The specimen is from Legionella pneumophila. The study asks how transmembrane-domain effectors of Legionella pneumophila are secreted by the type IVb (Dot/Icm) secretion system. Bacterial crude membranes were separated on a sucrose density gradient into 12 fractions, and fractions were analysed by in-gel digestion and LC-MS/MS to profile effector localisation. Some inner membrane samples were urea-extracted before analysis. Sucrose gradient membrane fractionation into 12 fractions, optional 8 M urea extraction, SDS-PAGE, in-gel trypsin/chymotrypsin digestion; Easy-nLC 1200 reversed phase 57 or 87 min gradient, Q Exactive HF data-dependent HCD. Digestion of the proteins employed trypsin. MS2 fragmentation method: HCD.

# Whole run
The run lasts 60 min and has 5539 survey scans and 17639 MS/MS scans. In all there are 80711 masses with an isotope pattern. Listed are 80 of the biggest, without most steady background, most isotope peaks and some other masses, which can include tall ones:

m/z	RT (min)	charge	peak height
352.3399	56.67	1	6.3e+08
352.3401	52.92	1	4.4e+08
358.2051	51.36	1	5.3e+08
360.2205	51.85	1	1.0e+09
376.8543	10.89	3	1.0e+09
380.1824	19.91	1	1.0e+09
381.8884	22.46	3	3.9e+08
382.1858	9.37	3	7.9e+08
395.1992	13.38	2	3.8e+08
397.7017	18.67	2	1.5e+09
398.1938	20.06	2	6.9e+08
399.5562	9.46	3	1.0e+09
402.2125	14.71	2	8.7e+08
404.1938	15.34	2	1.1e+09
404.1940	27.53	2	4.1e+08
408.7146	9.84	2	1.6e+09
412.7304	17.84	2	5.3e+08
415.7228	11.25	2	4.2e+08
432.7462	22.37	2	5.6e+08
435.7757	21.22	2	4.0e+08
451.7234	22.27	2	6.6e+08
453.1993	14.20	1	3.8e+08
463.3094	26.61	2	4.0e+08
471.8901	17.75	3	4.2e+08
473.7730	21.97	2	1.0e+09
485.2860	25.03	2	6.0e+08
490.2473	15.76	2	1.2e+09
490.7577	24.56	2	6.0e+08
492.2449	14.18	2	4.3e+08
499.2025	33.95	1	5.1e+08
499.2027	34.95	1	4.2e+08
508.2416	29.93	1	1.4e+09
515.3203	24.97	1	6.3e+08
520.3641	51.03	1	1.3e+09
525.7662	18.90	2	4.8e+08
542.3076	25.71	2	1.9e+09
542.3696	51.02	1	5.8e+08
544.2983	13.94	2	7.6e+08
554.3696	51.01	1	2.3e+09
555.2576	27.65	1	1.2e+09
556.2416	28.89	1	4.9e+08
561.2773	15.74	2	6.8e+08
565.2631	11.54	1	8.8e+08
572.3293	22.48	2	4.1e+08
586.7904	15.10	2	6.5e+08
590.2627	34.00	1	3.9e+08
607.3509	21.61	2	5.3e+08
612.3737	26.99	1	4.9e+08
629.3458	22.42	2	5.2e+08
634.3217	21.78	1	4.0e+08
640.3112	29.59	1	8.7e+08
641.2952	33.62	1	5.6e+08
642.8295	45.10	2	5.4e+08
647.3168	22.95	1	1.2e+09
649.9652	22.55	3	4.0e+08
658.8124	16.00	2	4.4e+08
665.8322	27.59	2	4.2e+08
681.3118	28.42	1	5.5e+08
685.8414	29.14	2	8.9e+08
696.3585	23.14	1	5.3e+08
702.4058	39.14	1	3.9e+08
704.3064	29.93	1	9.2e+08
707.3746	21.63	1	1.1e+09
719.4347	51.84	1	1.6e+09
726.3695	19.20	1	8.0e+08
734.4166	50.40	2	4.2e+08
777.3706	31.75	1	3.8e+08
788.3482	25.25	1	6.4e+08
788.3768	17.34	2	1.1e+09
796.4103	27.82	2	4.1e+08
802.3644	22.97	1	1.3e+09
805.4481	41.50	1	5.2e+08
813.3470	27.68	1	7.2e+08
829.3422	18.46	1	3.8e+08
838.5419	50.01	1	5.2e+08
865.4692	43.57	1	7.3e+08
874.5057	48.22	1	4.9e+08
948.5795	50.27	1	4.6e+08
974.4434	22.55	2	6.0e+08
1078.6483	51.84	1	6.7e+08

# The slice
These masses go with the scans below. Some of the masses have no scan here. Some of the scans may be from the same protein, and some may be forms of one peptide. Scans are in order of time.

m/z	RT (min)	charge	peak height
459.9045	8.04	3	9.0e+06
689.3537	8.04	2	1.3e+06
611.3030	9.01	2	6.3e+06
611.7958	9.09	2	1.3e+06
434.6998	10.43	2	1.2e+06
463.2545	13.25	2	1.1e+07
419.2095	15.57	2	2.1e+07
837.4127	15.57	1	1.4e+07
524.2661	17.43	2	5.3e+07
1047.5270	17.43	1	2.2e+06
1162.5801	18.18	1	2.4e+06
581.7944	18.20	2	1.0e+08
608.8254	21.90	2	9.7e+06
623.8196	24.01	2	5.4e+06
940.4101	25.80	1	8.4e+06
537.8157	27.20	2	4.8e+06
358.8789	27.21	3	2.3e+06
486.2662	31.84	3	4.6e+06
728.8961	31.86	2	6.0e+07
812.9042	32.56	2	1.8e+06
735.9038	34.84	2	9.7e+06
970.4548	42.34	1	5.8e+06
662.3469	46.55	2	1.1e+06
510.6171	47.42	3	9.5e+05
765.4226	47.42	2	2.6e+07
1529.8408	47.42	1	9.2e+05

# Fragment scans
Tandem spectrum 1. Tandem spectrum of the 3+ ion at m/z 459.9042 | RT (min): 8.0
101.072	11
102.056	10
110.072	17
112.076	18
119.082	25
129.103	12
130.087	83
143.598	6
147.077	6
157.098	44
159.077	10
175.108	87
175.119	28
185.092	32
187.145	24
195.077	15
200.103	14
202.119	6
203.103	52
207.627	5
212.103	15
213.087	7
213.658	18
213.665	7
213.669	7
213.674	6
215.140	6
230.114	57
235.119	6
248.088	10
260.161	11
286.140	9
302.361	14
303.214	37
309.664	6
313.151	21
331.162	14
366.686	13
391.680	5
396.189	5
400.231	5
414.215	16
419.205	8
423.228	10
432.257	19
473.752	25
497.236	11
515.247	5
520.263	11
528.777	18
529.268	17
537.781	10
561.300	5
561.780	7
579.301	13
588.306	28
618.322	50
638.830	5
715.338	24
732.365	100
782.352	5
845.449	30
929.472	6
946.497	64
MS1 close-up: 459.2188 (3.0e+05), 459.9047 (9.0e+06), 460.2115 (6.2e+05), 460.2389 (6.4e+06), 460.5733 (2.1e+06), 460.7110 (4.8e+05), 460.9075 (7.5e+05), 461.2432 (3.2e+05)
Best hit: TTTQTINGEEKR, confident
Peak annotations: 101.072: imm Q, 102.056: imm E, 143.598: y2-NH3++, 175.108: a2, 175.119: y1, 185.092: b2-H2O, 187.145: internal TI-CO, 202.119: internal TQ-CO, 203.103: b2, 207.627: y3-H2O++, 212.103: internal TQ-H2O, 215.140: internal TI, 230.114: internal TQ, 286.140: b3-H2O, 303.214: y2, 309.664: y5++, 313.151: internal TTQ-H2O, 331.162: internal TTQ, 366.686: y6++, 423.228: y7++, 432.257: y3, 473.752: y8++, 515.247: b5-H2O, 528.777: y9-H2O++, 529.268: y9-NH3++, 537.781: y9++, 561.300: y4, 579.301: y10-H2O++, 588.306: y10++, 618.322: y5, 638.830: y11++, 715.338: y6-NH3, 732.365: y6, 845.449: y7, 929.472: y8-NH3, 946.497: y8

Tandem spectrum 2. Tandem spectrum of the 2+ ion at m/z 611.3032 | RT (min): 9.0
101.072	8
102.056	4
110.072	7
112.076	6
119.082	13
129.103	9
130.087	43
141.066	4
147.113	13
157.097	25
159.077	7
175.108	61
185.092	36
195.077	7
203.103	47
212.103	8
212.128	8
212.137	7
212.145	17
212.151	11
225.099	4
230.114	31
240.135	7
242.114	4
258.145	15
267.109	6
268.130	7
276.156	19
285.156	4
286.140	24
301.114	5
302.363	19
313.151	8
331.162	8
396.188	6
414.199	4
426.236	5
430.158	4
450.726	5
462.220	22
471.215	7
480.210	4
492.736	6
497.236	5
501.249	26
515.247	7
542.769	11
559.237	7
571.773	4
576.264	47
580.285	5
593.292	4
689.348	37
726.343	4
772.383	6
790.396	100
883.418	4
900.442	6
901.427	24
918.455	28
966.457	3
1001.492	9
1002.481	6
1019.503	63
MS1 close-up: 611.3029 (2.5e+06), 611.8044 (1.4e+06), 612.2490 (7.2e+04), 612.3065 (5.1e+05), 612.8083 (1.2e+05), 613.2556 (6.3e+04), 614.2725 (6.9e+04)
Relative to scan 1, this peptide measures about 156.10 Da lighter. The peaks in common include scan 1's b2. Shifted by that mass: that scan's y2 to 147.113 (y1 here), y3 to 276.156 (y2 here), y5 to 462.220 (y4 here), y6 to 576.264 (y5 here), y7 to 689.348 (y6 here).
Best hit: TTTQTINGEEK, confident
Peak annotations: 101.072: imm Q, 102.056: imm E, 129.103: y1-H2O, 130.087: y1-NH3, 147.113: y1, 175.108: a2, 185.092: b2-H2O, 203.103: b2, 212.103: internal TQ-H2O, 230.114: internal TQ, 258.145: y2-H2O, 276.156: y2, 285.156: internal ING, 286.140: b3-H2O, 301.114: internal NGE, 313.151: internal TTQ-H2O, 331.162: internal TTQ, 414.199: b4-H2O, 430.158: internal NGEE, 450.726: y8-H2O++, 462.220: y4, 501.249: y9-H2O++, 515.247: b5-H2O, 559.237: y5-NH3, 576.264: y5, 689.348: y6, 772.383: y7-H2O, 790.396: y7, 900.442: y8-H2O, 901.427: y8-NH3, 918.455: y8, 1001.492: y9-H2O, 1002.481: y9-NH3, 1019.503: y9

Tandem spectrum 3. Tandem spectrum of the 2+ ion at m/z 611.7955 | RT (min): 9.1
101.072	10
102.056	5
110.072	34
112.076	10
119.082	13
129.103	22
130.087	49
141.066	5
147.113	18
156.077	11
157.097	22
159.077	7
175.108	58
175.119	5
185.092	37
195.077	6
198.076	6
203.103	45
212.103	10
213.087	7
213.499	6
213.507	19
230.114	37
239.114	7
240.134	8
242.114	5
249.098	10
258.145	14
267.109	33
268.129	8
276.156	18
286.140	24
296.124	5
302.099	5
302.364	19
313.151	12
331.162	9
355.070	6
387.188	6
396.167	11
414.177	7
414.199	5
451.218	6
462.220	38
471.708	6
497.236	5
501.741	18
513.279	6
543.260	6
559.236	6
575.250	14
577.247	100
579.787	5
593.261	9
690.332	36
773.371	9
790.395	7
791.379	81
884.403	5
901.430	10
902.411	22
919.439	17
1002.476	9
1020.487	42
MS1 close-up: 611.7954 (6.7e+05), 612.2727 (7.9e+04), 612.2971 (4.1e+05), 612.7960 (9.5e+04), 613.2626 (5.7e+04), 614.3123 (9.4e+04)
Relative to scan 2, this peptide measures about 0.98 Da heavier. The peaks in common include that scan's b2, y1, y2 and y4. Moved by the same mass: scan 2's y5 to 577.247, y6 to 690.332, y7 to 791.379, y8 to 919.439, y9 to 1020.487.
Best hit: TTTQTIN[+0.9840]GEEK, confident
Peak annotations: 101.072: imm Q, 102.056: imm E, 129.103: y1-H2O, 130.087: y1-NH3, 147.113: y1, 175.108: a2, 185.092: b2-H2O, 203.103: b2, 212.103: internal TQ-H2O, 230.114: internal TQ, 258.145: y2-H2O, 276.156: y2, 286.140: b3-H2O, 302.099: internal N[+0.9840]GE, 313.151: internal TTQ-H2O, 331.162: internal TTQ, 387.188: y3-H2O, 414.199: b4-H2O, 451.218: y8-H2O++, 462.220: y4, 501.741: y9-H2O++, 559.236: y5-H2O, 577.247: y5, 690.332: y6, 773.371: y7-H2O, 791.379: y7, 901.430: y8-H2O, 902.411: y8-NH3, 919.439: y8, 1002.476: y9-H2O, 1020.487: y9

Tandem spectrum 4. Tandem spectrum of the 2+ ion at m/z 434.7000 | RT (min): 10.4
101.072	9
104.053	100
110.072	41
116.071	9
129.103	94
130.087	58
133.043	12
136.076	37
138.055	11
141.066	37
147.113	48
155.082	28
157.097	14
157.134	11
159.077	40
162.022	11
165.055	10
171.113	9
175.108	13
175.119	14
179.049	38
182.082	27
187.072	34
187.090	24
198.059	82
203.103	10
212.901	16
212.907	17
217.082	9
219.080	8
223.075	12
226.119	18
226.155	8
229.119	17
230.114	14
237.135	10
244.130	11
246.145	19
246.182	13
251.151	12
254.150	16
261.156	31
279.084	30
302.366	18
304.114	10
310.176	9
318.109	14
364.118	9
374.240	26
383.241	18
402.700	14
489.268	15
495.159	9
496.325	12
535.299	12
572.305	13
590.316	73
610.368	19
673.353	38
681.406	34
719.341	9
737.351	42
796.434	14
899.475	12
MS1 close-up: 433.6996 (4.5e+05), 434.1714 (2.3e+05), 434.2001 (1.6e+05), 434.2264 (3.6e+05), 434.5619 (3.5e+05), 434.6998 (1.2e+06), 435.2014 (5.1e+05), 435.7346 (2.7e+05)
Best hit: MM[+15.9949]TDLNK, confident
Peak annotations: 104.053: imm M, 129.103: y1-H2O, 130.087: y1-NH3, 147.113: y1, 244.130: y2-NH3, 261.156: y2, 279.084: b2, 364.118: internal M[+15.9949]TD, 374.240: y3, 402.700: parent-CH4SO++, 489.268: y4, 495.159: b4, 572.305: y5-H2O, 590.316: y5, 673.353: y6-CH4SO, 719.341: y6-H2O, 737.351: y6

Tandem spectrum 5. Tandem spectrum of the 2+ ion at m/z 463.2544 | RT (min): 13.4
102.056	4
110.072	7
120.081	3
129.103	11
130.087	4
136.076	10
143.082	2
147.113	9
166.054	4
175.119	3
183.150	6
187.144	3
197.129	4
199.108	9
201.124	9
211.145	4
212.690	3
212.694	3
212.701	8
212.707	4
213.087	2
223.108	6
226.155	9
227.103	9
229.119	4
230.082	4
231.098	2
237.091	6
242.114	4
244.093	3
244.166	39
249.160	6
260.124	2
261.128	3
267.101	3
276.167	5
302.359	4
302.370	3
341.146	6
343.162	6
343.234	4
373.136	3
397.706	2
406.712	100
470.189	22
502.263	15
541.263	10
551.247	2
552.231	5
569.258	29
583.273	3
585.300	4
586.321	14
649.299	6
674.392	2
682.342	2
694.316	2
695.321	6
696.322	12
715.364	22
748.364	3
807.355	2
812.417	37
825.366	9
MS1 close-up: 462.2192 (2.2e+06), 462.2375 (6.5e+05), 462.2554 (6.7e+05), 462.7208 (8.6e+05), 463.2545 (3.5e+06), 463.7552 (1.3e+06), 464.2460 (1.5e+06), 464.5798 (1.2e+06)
Best hit: IPENEVPK, confident
Peak annotations: 102.056: imm E, 129.103: y1-H2O, 130.087: y1-NH3, 147.113: y1, 183.150: a2, 197.129: internal VP, 199.108: internal PE-CO, 201.124: internal EV-CO, 211.145: b2, 226.155: y2-H2O, 227.103: internal PE, 229.119: internal EV, 244.093: internal EN, 244.166: y2, 341.146: internal PEN, 343.162: internal NEV, 343.234: y3, 373.136: internal ENE, 397.706: y7-H2O++, 406.712: y7++, 470.189: internal PENE, 569.258: internal PENEV, 583.273: b5, 586.321: y5, 682.342: b6, 715.364: y6, 812.417: y7

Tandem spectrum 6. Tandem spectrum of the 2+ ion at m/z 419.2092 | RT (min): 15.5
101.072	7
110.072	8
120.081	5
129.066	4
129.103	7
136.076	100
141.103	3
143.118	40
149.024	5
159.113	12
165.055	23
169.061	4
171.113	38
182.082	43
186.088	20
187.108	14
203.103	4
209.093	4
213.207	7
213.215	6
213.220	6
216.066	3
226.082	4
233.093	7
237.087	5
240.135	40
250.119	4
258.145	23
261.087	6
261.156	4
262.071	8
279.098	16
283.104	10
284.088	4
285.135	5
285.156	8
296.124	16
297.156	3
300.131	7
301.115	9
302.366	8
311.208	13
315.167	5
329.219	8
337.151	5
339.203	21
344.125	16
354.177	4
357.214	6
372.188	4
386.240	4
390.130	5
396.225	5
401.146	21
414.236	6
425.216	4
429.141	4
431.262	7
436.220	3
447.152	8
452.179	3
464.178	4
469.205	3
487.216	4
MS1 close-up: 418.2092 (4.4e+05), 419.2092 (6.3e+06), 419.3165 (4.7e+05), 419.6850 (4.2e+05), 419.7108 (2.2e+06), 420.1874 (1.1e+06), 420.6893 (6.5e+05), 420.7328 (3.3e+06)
Best hit: VASVGQNY, confident
Peak annotations: 101.072: imm Q, 136.076: imm Y, 143.118: a2, 159.113: internal SV-CO, 171.113: b2, 182.082: y1, 186.088: internal GQ, 187.108: internal SV, 240.135: b3-H2O, 258.145: b3, 279.098: y2-NH3, 285.156: internal VGQ, 296.124: y2, 300.131: internal GQN, 315.167: internal ASVG, 329.219: a4, 339.203: b4-H2O, 357.214: b4, 372.188: internal SVGQ, 386.240: a5, 396.225: b5-H2O, 414.236: b5, 464.178: y4-NH3

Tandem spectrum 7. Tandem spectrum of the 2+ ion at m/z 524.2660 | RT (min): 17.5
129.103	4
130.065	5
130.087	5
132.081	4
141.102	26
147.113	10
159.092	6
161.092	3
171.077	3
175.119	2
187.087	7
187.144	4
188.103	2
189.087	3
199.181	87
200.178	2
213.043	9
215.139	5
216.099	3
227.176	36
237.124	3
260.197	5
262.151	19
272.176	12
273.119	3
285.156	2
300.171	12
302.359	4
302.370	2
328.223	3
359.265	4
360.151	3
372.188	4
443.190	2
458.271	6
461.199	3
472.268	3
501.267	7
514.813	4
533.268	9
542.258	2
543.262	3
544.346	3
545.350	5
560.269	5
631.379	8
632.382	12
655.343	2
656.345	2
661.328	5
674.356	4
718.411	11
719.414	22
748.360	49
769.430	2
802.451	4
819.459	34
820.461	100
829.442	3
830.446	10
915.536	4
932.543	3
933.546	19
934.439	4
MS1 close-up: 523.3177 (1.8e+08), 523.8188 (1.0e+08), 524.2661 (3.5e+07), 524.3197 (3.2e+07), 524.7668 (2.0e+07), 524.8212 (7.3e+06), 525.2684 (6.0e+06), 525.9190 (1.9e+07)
Best hit: LWSQGVDSR, confident
Peak annotations: 159.092: imm W, 175.119: y1, 262.151: y2, 272.176: a2, 300.171: b2, 360.151: y3-NH3, 533.268: y5, 661.328: y6, 748.360: y7, 934.439: y8

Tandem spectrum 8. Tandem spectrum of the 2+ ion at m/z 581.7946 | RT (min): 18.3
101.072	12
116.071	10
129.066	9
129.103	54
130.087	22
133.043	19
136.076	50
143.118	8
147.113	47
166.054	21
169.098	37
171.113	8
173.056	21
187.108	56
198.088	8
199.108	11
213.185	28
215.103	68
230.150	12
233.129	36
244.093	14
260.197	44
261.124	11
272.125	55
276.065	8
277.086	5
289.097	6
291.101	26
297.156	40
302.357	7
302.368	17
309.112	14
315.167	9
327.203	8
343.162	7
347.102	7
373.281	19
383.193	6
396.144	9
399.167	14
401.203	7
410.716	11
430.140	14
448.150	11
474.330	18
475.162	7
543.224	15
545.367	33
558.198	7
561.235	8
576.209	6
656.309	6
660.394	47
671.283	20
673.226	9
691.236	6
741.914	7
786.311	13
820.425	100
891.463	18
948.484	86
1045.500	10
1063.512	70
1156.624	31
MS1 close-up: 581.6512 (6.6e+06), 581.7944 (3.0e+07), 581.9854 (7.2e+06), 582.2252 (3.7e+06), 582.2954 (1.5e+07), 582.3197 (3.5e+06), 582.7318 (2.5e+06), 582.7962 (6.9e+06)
Best hit: VDGAC[+57.0215]DATIIK, confident
Peak annotations: 101.072: internal GA-CO, 129.066: internal GA, 129.103: y1-H2O, 130.087: y1-NH3, 133.043: imm C(cam), 147.113: y1, 173.056: internal DG, 187.108: a2, 215.103: b2, 244.093: internal DGA, 260.197: y2, 272.125: b3, 276.065: internal C[+57.0215]D, 289.097: internal GAC[+57.0215], 315.167: a4, 343.162: b4, 347.102: internal AC[+57.0215]D, 373.281: y3, 401.203: internal DATI, 410.716: y7++, 448.150: internal C[+57.0215]DAT, 474.330: y4, 545.367: y5, 660.394: y6, 820.425: y7, 891.463: y8, 948.484: y9, 1045.500: y10-H2O, 1063.512: y10

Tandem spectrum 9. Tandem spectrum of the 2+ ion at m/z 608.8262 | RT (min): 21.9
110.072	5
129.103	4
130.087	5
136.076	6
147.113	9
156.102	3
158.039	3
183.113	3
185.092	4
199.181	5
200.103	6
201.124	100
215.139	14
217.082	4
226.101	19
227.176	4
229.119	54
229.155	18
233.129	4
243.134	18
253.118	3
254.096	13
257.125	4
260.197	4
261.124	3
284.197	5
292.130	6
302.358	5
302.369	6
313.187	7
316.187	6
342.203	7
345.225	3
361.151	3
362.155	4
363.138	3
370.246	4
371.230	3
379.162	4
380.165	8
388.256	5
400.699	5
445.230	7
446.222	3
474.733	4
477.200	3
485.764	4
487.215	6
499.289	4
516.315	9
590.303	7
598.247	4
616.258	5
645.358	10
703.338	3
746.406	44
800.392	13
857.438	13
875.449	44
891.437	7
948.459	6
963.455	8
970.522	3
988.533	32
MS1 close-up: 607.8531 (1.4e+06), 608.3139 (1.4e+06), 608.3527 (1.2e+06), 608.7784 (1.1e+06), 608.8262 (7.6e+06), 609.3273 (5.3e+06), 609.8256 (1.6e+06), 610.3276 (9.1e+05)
Best hit: DIIETEQQIK, confident
Peak annotations: 129.103: y1-H2O, 130.087: y1-NH3, 147.113: y1, 199.181: internal II-CO, 201.124: a2, 215.139: internal IE-CO, 227.176: internal II, 229.119: b2, 243.134: internal IE, 257.125: internal QQ, 260.197: y2, 342.203: b3, 370.246: y3-H2O, 371.230: y3-NH3, 388.256: y3, 485.764: y8-H2O++, 487.215: internal TEQQ, 499.289: y4-NH3, 516.315: y4, 645.358: y5, 746.406: y6, 857.438: y7-H2O, 875.449: y7, 970.522: y8-H2O, 988.533: y8

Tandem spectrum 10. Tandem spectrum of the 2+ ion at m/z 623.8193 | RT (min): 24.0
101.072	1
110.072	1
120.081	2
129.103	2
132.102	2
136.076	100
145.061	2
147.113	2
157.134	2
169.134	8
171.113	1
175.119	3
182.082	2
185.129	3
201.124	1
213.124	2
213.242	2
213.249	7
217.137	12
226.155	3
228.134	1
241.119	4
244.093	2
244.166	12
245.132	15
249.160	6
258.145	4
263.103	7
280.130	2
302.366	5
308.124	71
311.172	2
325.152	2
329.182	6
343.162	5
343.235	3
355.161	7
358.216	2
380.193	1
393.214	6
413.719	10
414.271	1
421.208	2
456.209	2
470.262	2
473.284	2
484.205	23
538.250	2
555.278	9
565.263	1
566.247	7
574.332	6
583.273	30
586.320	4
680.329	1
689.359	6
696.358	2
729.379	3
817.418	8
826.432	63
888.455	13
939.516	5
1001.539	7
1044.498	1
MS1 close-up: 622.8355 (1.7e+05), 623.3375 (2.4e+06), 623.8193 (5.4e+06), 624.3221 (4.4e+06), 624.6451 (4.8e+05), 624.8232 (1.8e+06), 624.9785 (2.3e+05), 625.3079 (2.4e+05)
Against scan 5, this peptide measures about 321.13 Da heavier. Recurring here: scan 5's y1, y2, y3 and y5.
Best hit: SGYIPE[+14.0157]NEVPK, fairly confident
Peak annotations: 129.103: y1-H2O, 136.076: imm Y, 145.061: b2, 147.113: y1, 213.124: internal PE[+14.0157]-CO, 226.155: y2-H2O, 241.119: internal PE[+14.0157], 244.093: internal NE, 244.166: y2, 280.130: a3, 308.124: b3, 325.152: internal NEV-H2O, 343.162: internal NEV, 343.235: y3, 355.161: internal PE[+14.0157]N, 393.214: a4, 413.719: y7++, 421.208: b4, 470.262: y8++, 484.205: internal PE[+14.0157]NE, 583.273: internal PE[+14.0157]NEV, 586.320: y5, 680.329: internal PE[+14.0157]NEVP, 729.379: y6, 826.432: y7, 939.516: y8

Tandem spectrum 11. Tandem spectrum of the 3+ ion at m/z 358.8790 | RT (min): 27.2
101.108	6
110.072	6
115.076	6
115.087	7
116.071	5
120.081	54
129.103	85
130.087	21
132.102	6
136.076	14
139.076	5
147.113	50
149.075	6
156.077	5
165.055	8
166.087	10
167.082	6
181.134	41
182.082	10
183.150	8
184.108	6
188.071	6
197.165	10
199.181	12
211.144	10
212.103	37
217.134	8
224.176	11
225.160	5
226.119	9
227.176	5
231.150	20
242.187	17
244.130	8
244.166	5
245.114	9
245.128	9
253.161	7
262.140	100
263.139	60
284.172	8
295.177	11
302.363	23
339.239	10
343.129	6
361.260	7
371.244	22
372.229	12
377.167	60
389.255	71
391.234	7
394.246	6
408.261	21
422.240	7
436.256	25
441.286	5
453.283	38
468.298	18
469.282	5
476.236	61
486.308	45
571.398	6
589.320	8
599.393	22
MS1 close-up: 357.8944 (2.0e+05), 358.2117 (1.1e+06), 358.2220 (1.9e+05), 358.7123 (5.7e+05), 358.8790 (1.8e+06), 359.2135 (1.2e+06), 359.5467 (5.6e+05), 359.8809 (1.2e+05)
Best hit: KLFPLVDDK, confident
Peak annotations: 101.108: a1, 120.081: imm F, 129.103: y1-H2O, 130.087: y1-NH3, 147.113: y1, 183.150: internal PL-CO, 211.144: internal PL, 217.134: internal FP-CO, 224.176: b2-H2O, 225.160: b2-NH3, 242.187: b2, 244.130: y2-H2O, 245.114: y2-NH3, 245.128: internal FP, 262.140: y2, 361.260: a3, 371.244: b3-H2O, 372.229: b3-NH3, 377.167: y3, 389.255: b3, 468.298: b4-H2O, 469.282: b4-NH3, 476.236: y4, 486.308: b4, 571.398: a5, 589.320: y5, 599.393: b5

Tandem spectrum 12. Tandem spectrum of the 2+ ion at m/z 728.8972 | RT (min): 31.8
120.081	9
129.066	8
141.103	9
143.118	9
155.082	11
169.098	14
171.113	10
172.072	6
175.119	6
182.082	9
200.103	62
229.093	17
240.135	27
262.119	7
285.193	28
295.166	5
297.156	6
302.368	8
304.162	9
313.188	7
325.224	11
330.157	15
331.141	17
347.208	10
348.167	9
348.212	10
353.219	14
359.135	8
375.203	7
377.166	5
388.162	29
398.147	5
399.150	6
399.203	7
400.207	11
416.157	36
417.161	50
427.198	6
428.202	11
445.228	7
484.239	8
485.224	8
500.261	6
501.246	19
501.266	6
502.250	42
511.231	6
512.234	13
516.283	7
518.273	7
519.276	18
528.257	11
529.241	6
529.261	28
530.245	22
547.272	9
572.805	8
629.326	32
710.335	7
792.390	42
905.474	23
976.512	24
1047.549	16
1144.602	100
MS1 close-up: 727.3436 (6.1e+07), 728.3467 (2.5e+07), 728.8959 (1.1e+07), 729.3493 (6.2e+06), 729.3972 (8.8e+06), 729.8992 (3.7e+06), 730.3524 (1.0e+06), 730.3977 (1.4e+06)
Best hit: AGALPAAIYPVEER, confident
Peak annotations: 129.066: b2, 175.119: y1, 200.103: b3, 240.135: internal PAA, 285.193: a4, 304.162: y2, 313.188: b4, 353.219: internal ALPA, 516.283: internal PAAIY, 572.805: y10++, 629.326: y5, 792.390: y6, 905.474: y7, 976.512: y8, 1047.549: y9, 1144.602: y10

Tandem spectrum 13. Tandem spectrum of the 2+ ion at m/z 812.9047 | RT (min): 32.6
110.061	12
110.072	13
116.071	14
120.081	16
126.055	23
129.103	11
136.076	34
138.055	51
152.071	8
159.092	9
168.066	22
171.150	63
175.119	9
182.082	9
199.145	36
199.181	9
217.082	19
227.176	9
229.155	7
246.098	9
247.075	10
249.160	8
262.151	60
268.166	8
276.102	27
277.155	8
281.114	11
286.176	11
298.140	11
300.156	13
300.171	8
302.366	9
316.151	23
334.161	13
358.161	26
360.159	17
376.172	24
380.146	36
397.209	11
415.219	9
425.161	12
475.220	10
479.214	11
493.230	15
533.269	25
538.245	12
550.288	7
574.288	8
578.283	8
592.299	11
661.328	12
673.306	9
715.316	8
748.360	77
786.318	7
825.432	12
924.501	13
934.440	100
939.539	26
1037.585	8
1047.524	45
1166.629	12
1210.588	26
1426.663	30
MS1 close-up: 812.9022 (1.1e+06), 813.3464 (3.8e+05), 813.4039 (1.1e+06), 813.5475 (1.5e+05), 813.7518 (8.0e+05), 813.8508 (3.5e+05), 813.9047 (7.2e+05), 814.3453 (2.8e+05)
Compared with scan 7, the neutral mass is about 577.28 Da heavier. Recurring here: that scan's y1, y2, y5, y6, y7 and y8.
Best hit: VVSEYLWSQGVDSR, confident
Peak annotations: 136.076: imm Y, 159.092: imm W, 171.150: a2, 175.119: y1, 199.145: b2, 217.082: internal SE, 249.160: internal YL-CO, 262.151: y2, 268.166: b3-H2O, 277.155: internal YL, 286.176: b3, 298.140: internal VSE-H2O, 300.171: internal LW, 316.151: internal VSE, 380.146: internal SEY, 397.209: b4-H2O, 415.219: b4, 479.214: internal VSEY, 493.230: internal SEYL, 533.269: y5, 550.288: a5, 578.283: b5, 661.328: y6, 748.360: y7, 934.440: y8, 1047.524: y9, 1210.588: y10, 1426.663: y12

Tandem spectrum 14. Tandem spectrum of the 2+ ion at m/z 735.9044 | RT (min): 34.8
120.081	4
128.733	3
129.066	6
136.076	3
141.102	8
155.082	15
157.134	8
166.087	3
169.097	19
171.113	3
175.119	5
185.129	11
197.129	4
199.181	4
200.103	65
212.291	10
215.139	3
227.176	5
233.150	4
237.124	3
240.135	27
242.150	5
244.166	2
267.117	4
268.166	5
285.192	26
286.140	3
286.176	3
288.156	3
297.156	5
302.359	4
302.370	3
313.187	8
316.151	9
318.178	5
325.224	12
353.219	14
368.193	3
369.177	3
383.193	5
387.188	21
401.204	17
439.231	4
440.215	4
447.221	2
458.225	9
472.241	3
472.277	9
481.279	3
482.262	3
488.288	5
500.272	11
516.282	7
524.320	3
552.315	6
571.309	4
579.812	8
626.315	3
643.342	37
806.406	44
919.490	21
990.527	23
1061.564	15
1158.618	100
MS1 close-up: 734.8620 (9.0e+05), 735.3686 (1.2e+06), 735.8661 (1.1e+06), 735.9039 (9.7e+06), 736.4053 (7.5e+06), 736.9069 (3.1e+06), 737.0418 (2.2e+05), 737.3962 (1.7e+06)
Relative to scan 12, the neutral mass is about 14.01 Da heavier. The peaks in common include that scan's b2, b3, b4 and y1. Moved by the same mass: that scan's y2 to 318.178, y5 to 643.342, y6 to 806.406, y7 to 919.490, y8 to 990.527.
Best hit: AGALPAAIYPVEE[+14.0157]R, fairly confident
Peak annotations: 129.066: b2, 136.076: imm Y, 141.102: internal PA-CO, 157.134: internal AL-CO, 169.097: internal PA, 175.119: y1, 185.129: internal AL, 197.129: internal PV, 200.103: b3, 240.135: internal PAA, 242.150: internal GAL, 285.192: a4, 313.187: b4, 318.178: y2, 353.219: internal ALPA, 447.221: y3, 481.279: b6, 516.282: internal PAAIY, 524.320: a7, 552.315: b7, 579.812: y10++, 626.315: y5-NH3, 643.342: y5, 806.406: y6, 919.490: y7, 990.527: y8, 1061.564: y9, 1158.618: y10

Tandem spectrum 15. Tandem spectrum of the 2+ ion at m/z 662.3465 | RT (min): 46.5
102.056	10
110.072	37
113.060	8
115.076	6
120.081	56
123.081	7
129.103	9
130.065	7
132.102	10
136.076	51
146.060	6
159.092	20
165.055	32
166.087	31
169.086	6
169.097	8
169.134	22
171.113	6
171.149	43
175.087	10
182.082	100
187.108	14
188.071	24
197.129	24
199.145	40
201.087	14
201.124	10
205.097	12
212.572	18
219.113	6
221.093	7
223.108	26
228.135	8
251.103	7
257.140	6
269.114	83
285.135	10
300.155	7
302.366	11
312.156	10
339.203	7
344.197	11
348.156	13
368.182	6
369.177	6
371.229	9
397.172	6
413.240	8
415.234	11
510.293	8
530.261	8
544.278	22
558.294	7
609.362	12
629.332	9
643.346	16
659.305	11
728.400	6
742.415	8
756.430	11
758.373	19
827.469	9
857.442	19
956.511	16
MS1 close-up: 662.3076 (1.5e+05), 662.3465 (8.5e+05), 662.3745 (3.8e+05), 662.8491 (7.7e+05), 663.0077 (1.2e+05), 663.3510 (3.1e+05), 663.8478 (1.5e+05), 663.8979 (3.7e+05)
Best hit: VVVDPVFAEVSY, confident
Peak annotations: 102.056: imm E, 120.081: imm F, 136.076: imm Y, 169.097: internal VS-H2O, 169.134: internal PV-CO, 171.149: a2, 182.082: y1, 187.108: internal VS, 197.129: internal PV, 199.145: b2, 201.087: internal AE, 219.113: internal FA, 251.103: y2-H2O, 269.114: y2, 300.155: internal AEV, 312.156: internal VDP, 344.197: internal PVF, 348.156: internal FAE, 368.182: y3, 413.240: b4, 415.234: internal PVFA, 510.293: b5, 544.278: internal PVFAE, 609.362: b6, 643.346: internal PVFAEV, 756.430: b7, 827.469: b8, 956.511: b9

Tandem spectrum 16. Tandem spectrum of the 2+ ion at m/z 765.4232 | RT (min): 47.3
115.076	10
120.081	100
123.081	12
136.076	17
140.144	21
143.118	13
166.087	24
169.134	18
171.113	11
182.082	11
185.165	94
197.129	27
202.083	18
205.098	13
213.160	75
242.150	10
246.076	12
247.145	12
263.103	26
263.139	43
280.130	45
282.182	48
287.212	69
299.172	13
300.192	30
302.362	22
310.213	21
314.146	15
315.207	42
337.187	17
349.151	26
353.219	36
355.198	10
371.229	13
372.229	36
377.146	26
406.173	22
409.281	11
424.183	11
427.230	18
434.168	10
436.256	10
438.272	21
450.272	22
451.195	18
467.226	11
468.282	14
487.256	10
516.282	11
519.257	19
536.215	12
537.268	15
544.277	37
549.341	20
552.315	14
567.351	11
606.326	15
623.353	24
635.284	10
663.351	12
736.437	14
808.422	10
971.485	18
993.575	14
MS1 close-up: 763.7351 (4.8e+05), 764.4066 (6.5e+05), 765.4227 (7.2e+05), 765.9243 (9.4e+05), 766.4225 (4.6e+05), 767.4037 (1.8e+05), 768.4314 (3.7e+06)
Best hit: VISAPVIQNALGSNF, confident
Peak annotations: 120.081: imm F, 143.118: internal LG-CO, 166.087: y1, 169.134: internal PV-CO, 171.113: internal LG, 185.165: a2, 197.129: internal PV, 202.083: internal SN, 213.160: b2, 242.150: internal IQ, 263.103: y2-NH3, 280.130: y2, 282.182: b3-H2O, 299.172: internal NAL, 300.192: b3, 310.213: internal PVI, 314.146: internal QNA, 349.151: y3-H2O, 353.219: b4-H2O, 355.198: internal SAPV, 371.229: b4, 406.173: y4-H2O, 424.183: y4, 427.230: internal IQNA, 438.272: internal PVIQ, 450.272: b5-H2O, 468.282: b5, 519.257: y5-H2O, 537.268: y5, 549.341: b6-H2O, 552.315: internal PVIQN, 567.351: b6, 623.353: internal PVIQNA, 993.575: b10

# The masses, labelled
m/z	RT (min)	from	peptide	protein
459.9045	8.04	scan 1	TTTQTINGEEKR	secD
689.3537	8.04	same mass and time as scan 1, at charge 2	TTTQTINGEEKR	secD
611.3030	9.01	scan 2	TTTQTINGEEK	secD
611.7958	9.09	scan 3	TTTQTIN[+0.9840]GEEK	secD
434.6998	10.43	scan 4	MM[+15.9949]TDLNK	lphA
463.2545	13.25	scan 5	IPENEVPK	lphA
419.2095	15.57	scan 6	VASVGQNY	lphA
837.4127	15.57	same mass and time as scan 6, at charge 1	VASVGQNY	lphA
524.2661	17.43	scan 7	LWSQGVDSR	lphA
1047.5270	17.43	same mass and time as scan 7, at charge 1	LWSQGVDSR	lphA
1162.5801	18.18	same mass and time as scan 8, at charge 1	VDGAC[+57.0215]DATIIK	lphA
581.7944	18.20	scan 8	VDGAC[+57.0215]DATIIK	lphA
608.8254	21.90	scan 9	DIIETEQQIK	Alpha-L-glutamate ligase-like protein (A0AAN5KQ96)
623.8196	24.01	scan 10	SGYIPE[+14.0157]NEVPK	lphA
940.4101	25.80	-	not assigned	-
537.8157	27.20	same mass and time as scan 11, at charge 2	KLFPLVDDK	Alpha-L-glutamate ligase-like protein (A0AAN5KQ96)
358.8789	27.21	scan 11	KLFPLVDDK	Alpha-L-glutamate ligase-like protein (A0AAN5KQ96)
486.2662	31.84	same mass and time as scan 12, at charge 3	AGALPAAIYPVEER	secD
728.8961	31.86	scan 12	AGALPAAIYPVEER	secD
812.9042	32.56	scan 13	VVSEYLWSQGVDSR	lphA
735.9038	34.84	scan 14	AGALPAAIYPVEE[+14.0157]R	secD
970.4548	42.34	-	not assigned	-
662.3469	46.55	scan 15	VVVDPVFAEVSY	Alpha-L-glutamate ligase-like protein (A0AAN5KQ96)
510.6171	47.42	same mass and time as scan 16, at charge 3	VISAPVIQNALGSNF	secD
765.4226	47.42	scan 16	VISAPVIQNALGSNF	secD
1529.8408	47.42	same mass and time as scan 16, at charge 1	VISAPVIQNALGSNF	secD

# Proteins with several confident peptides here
- Scans 1, 2, 3, 12, 14 and 16: 4 peptides of Protein translocase subunit SecD (secD, A0A128WSD9). These scans cover residues 375-386, 394-408 and 428-441 of its 618 residues.
- Scans 4, 5, 6, 7, 8, 10 and 13: 7 peptides of LphA (DotK) (lphA, O53086). These scans cover residues 30-40, 45-62, 67-74 and 139-152 of its 189 residues.
- Scans 9, 11 and 15: 3 peptides of Alpha-L-glutamate ligase-like protein (I8Y58_001142, A0AAN5KQ96). These scans cover residues 31-39, 58-67 and 143-154 of its 315 residues.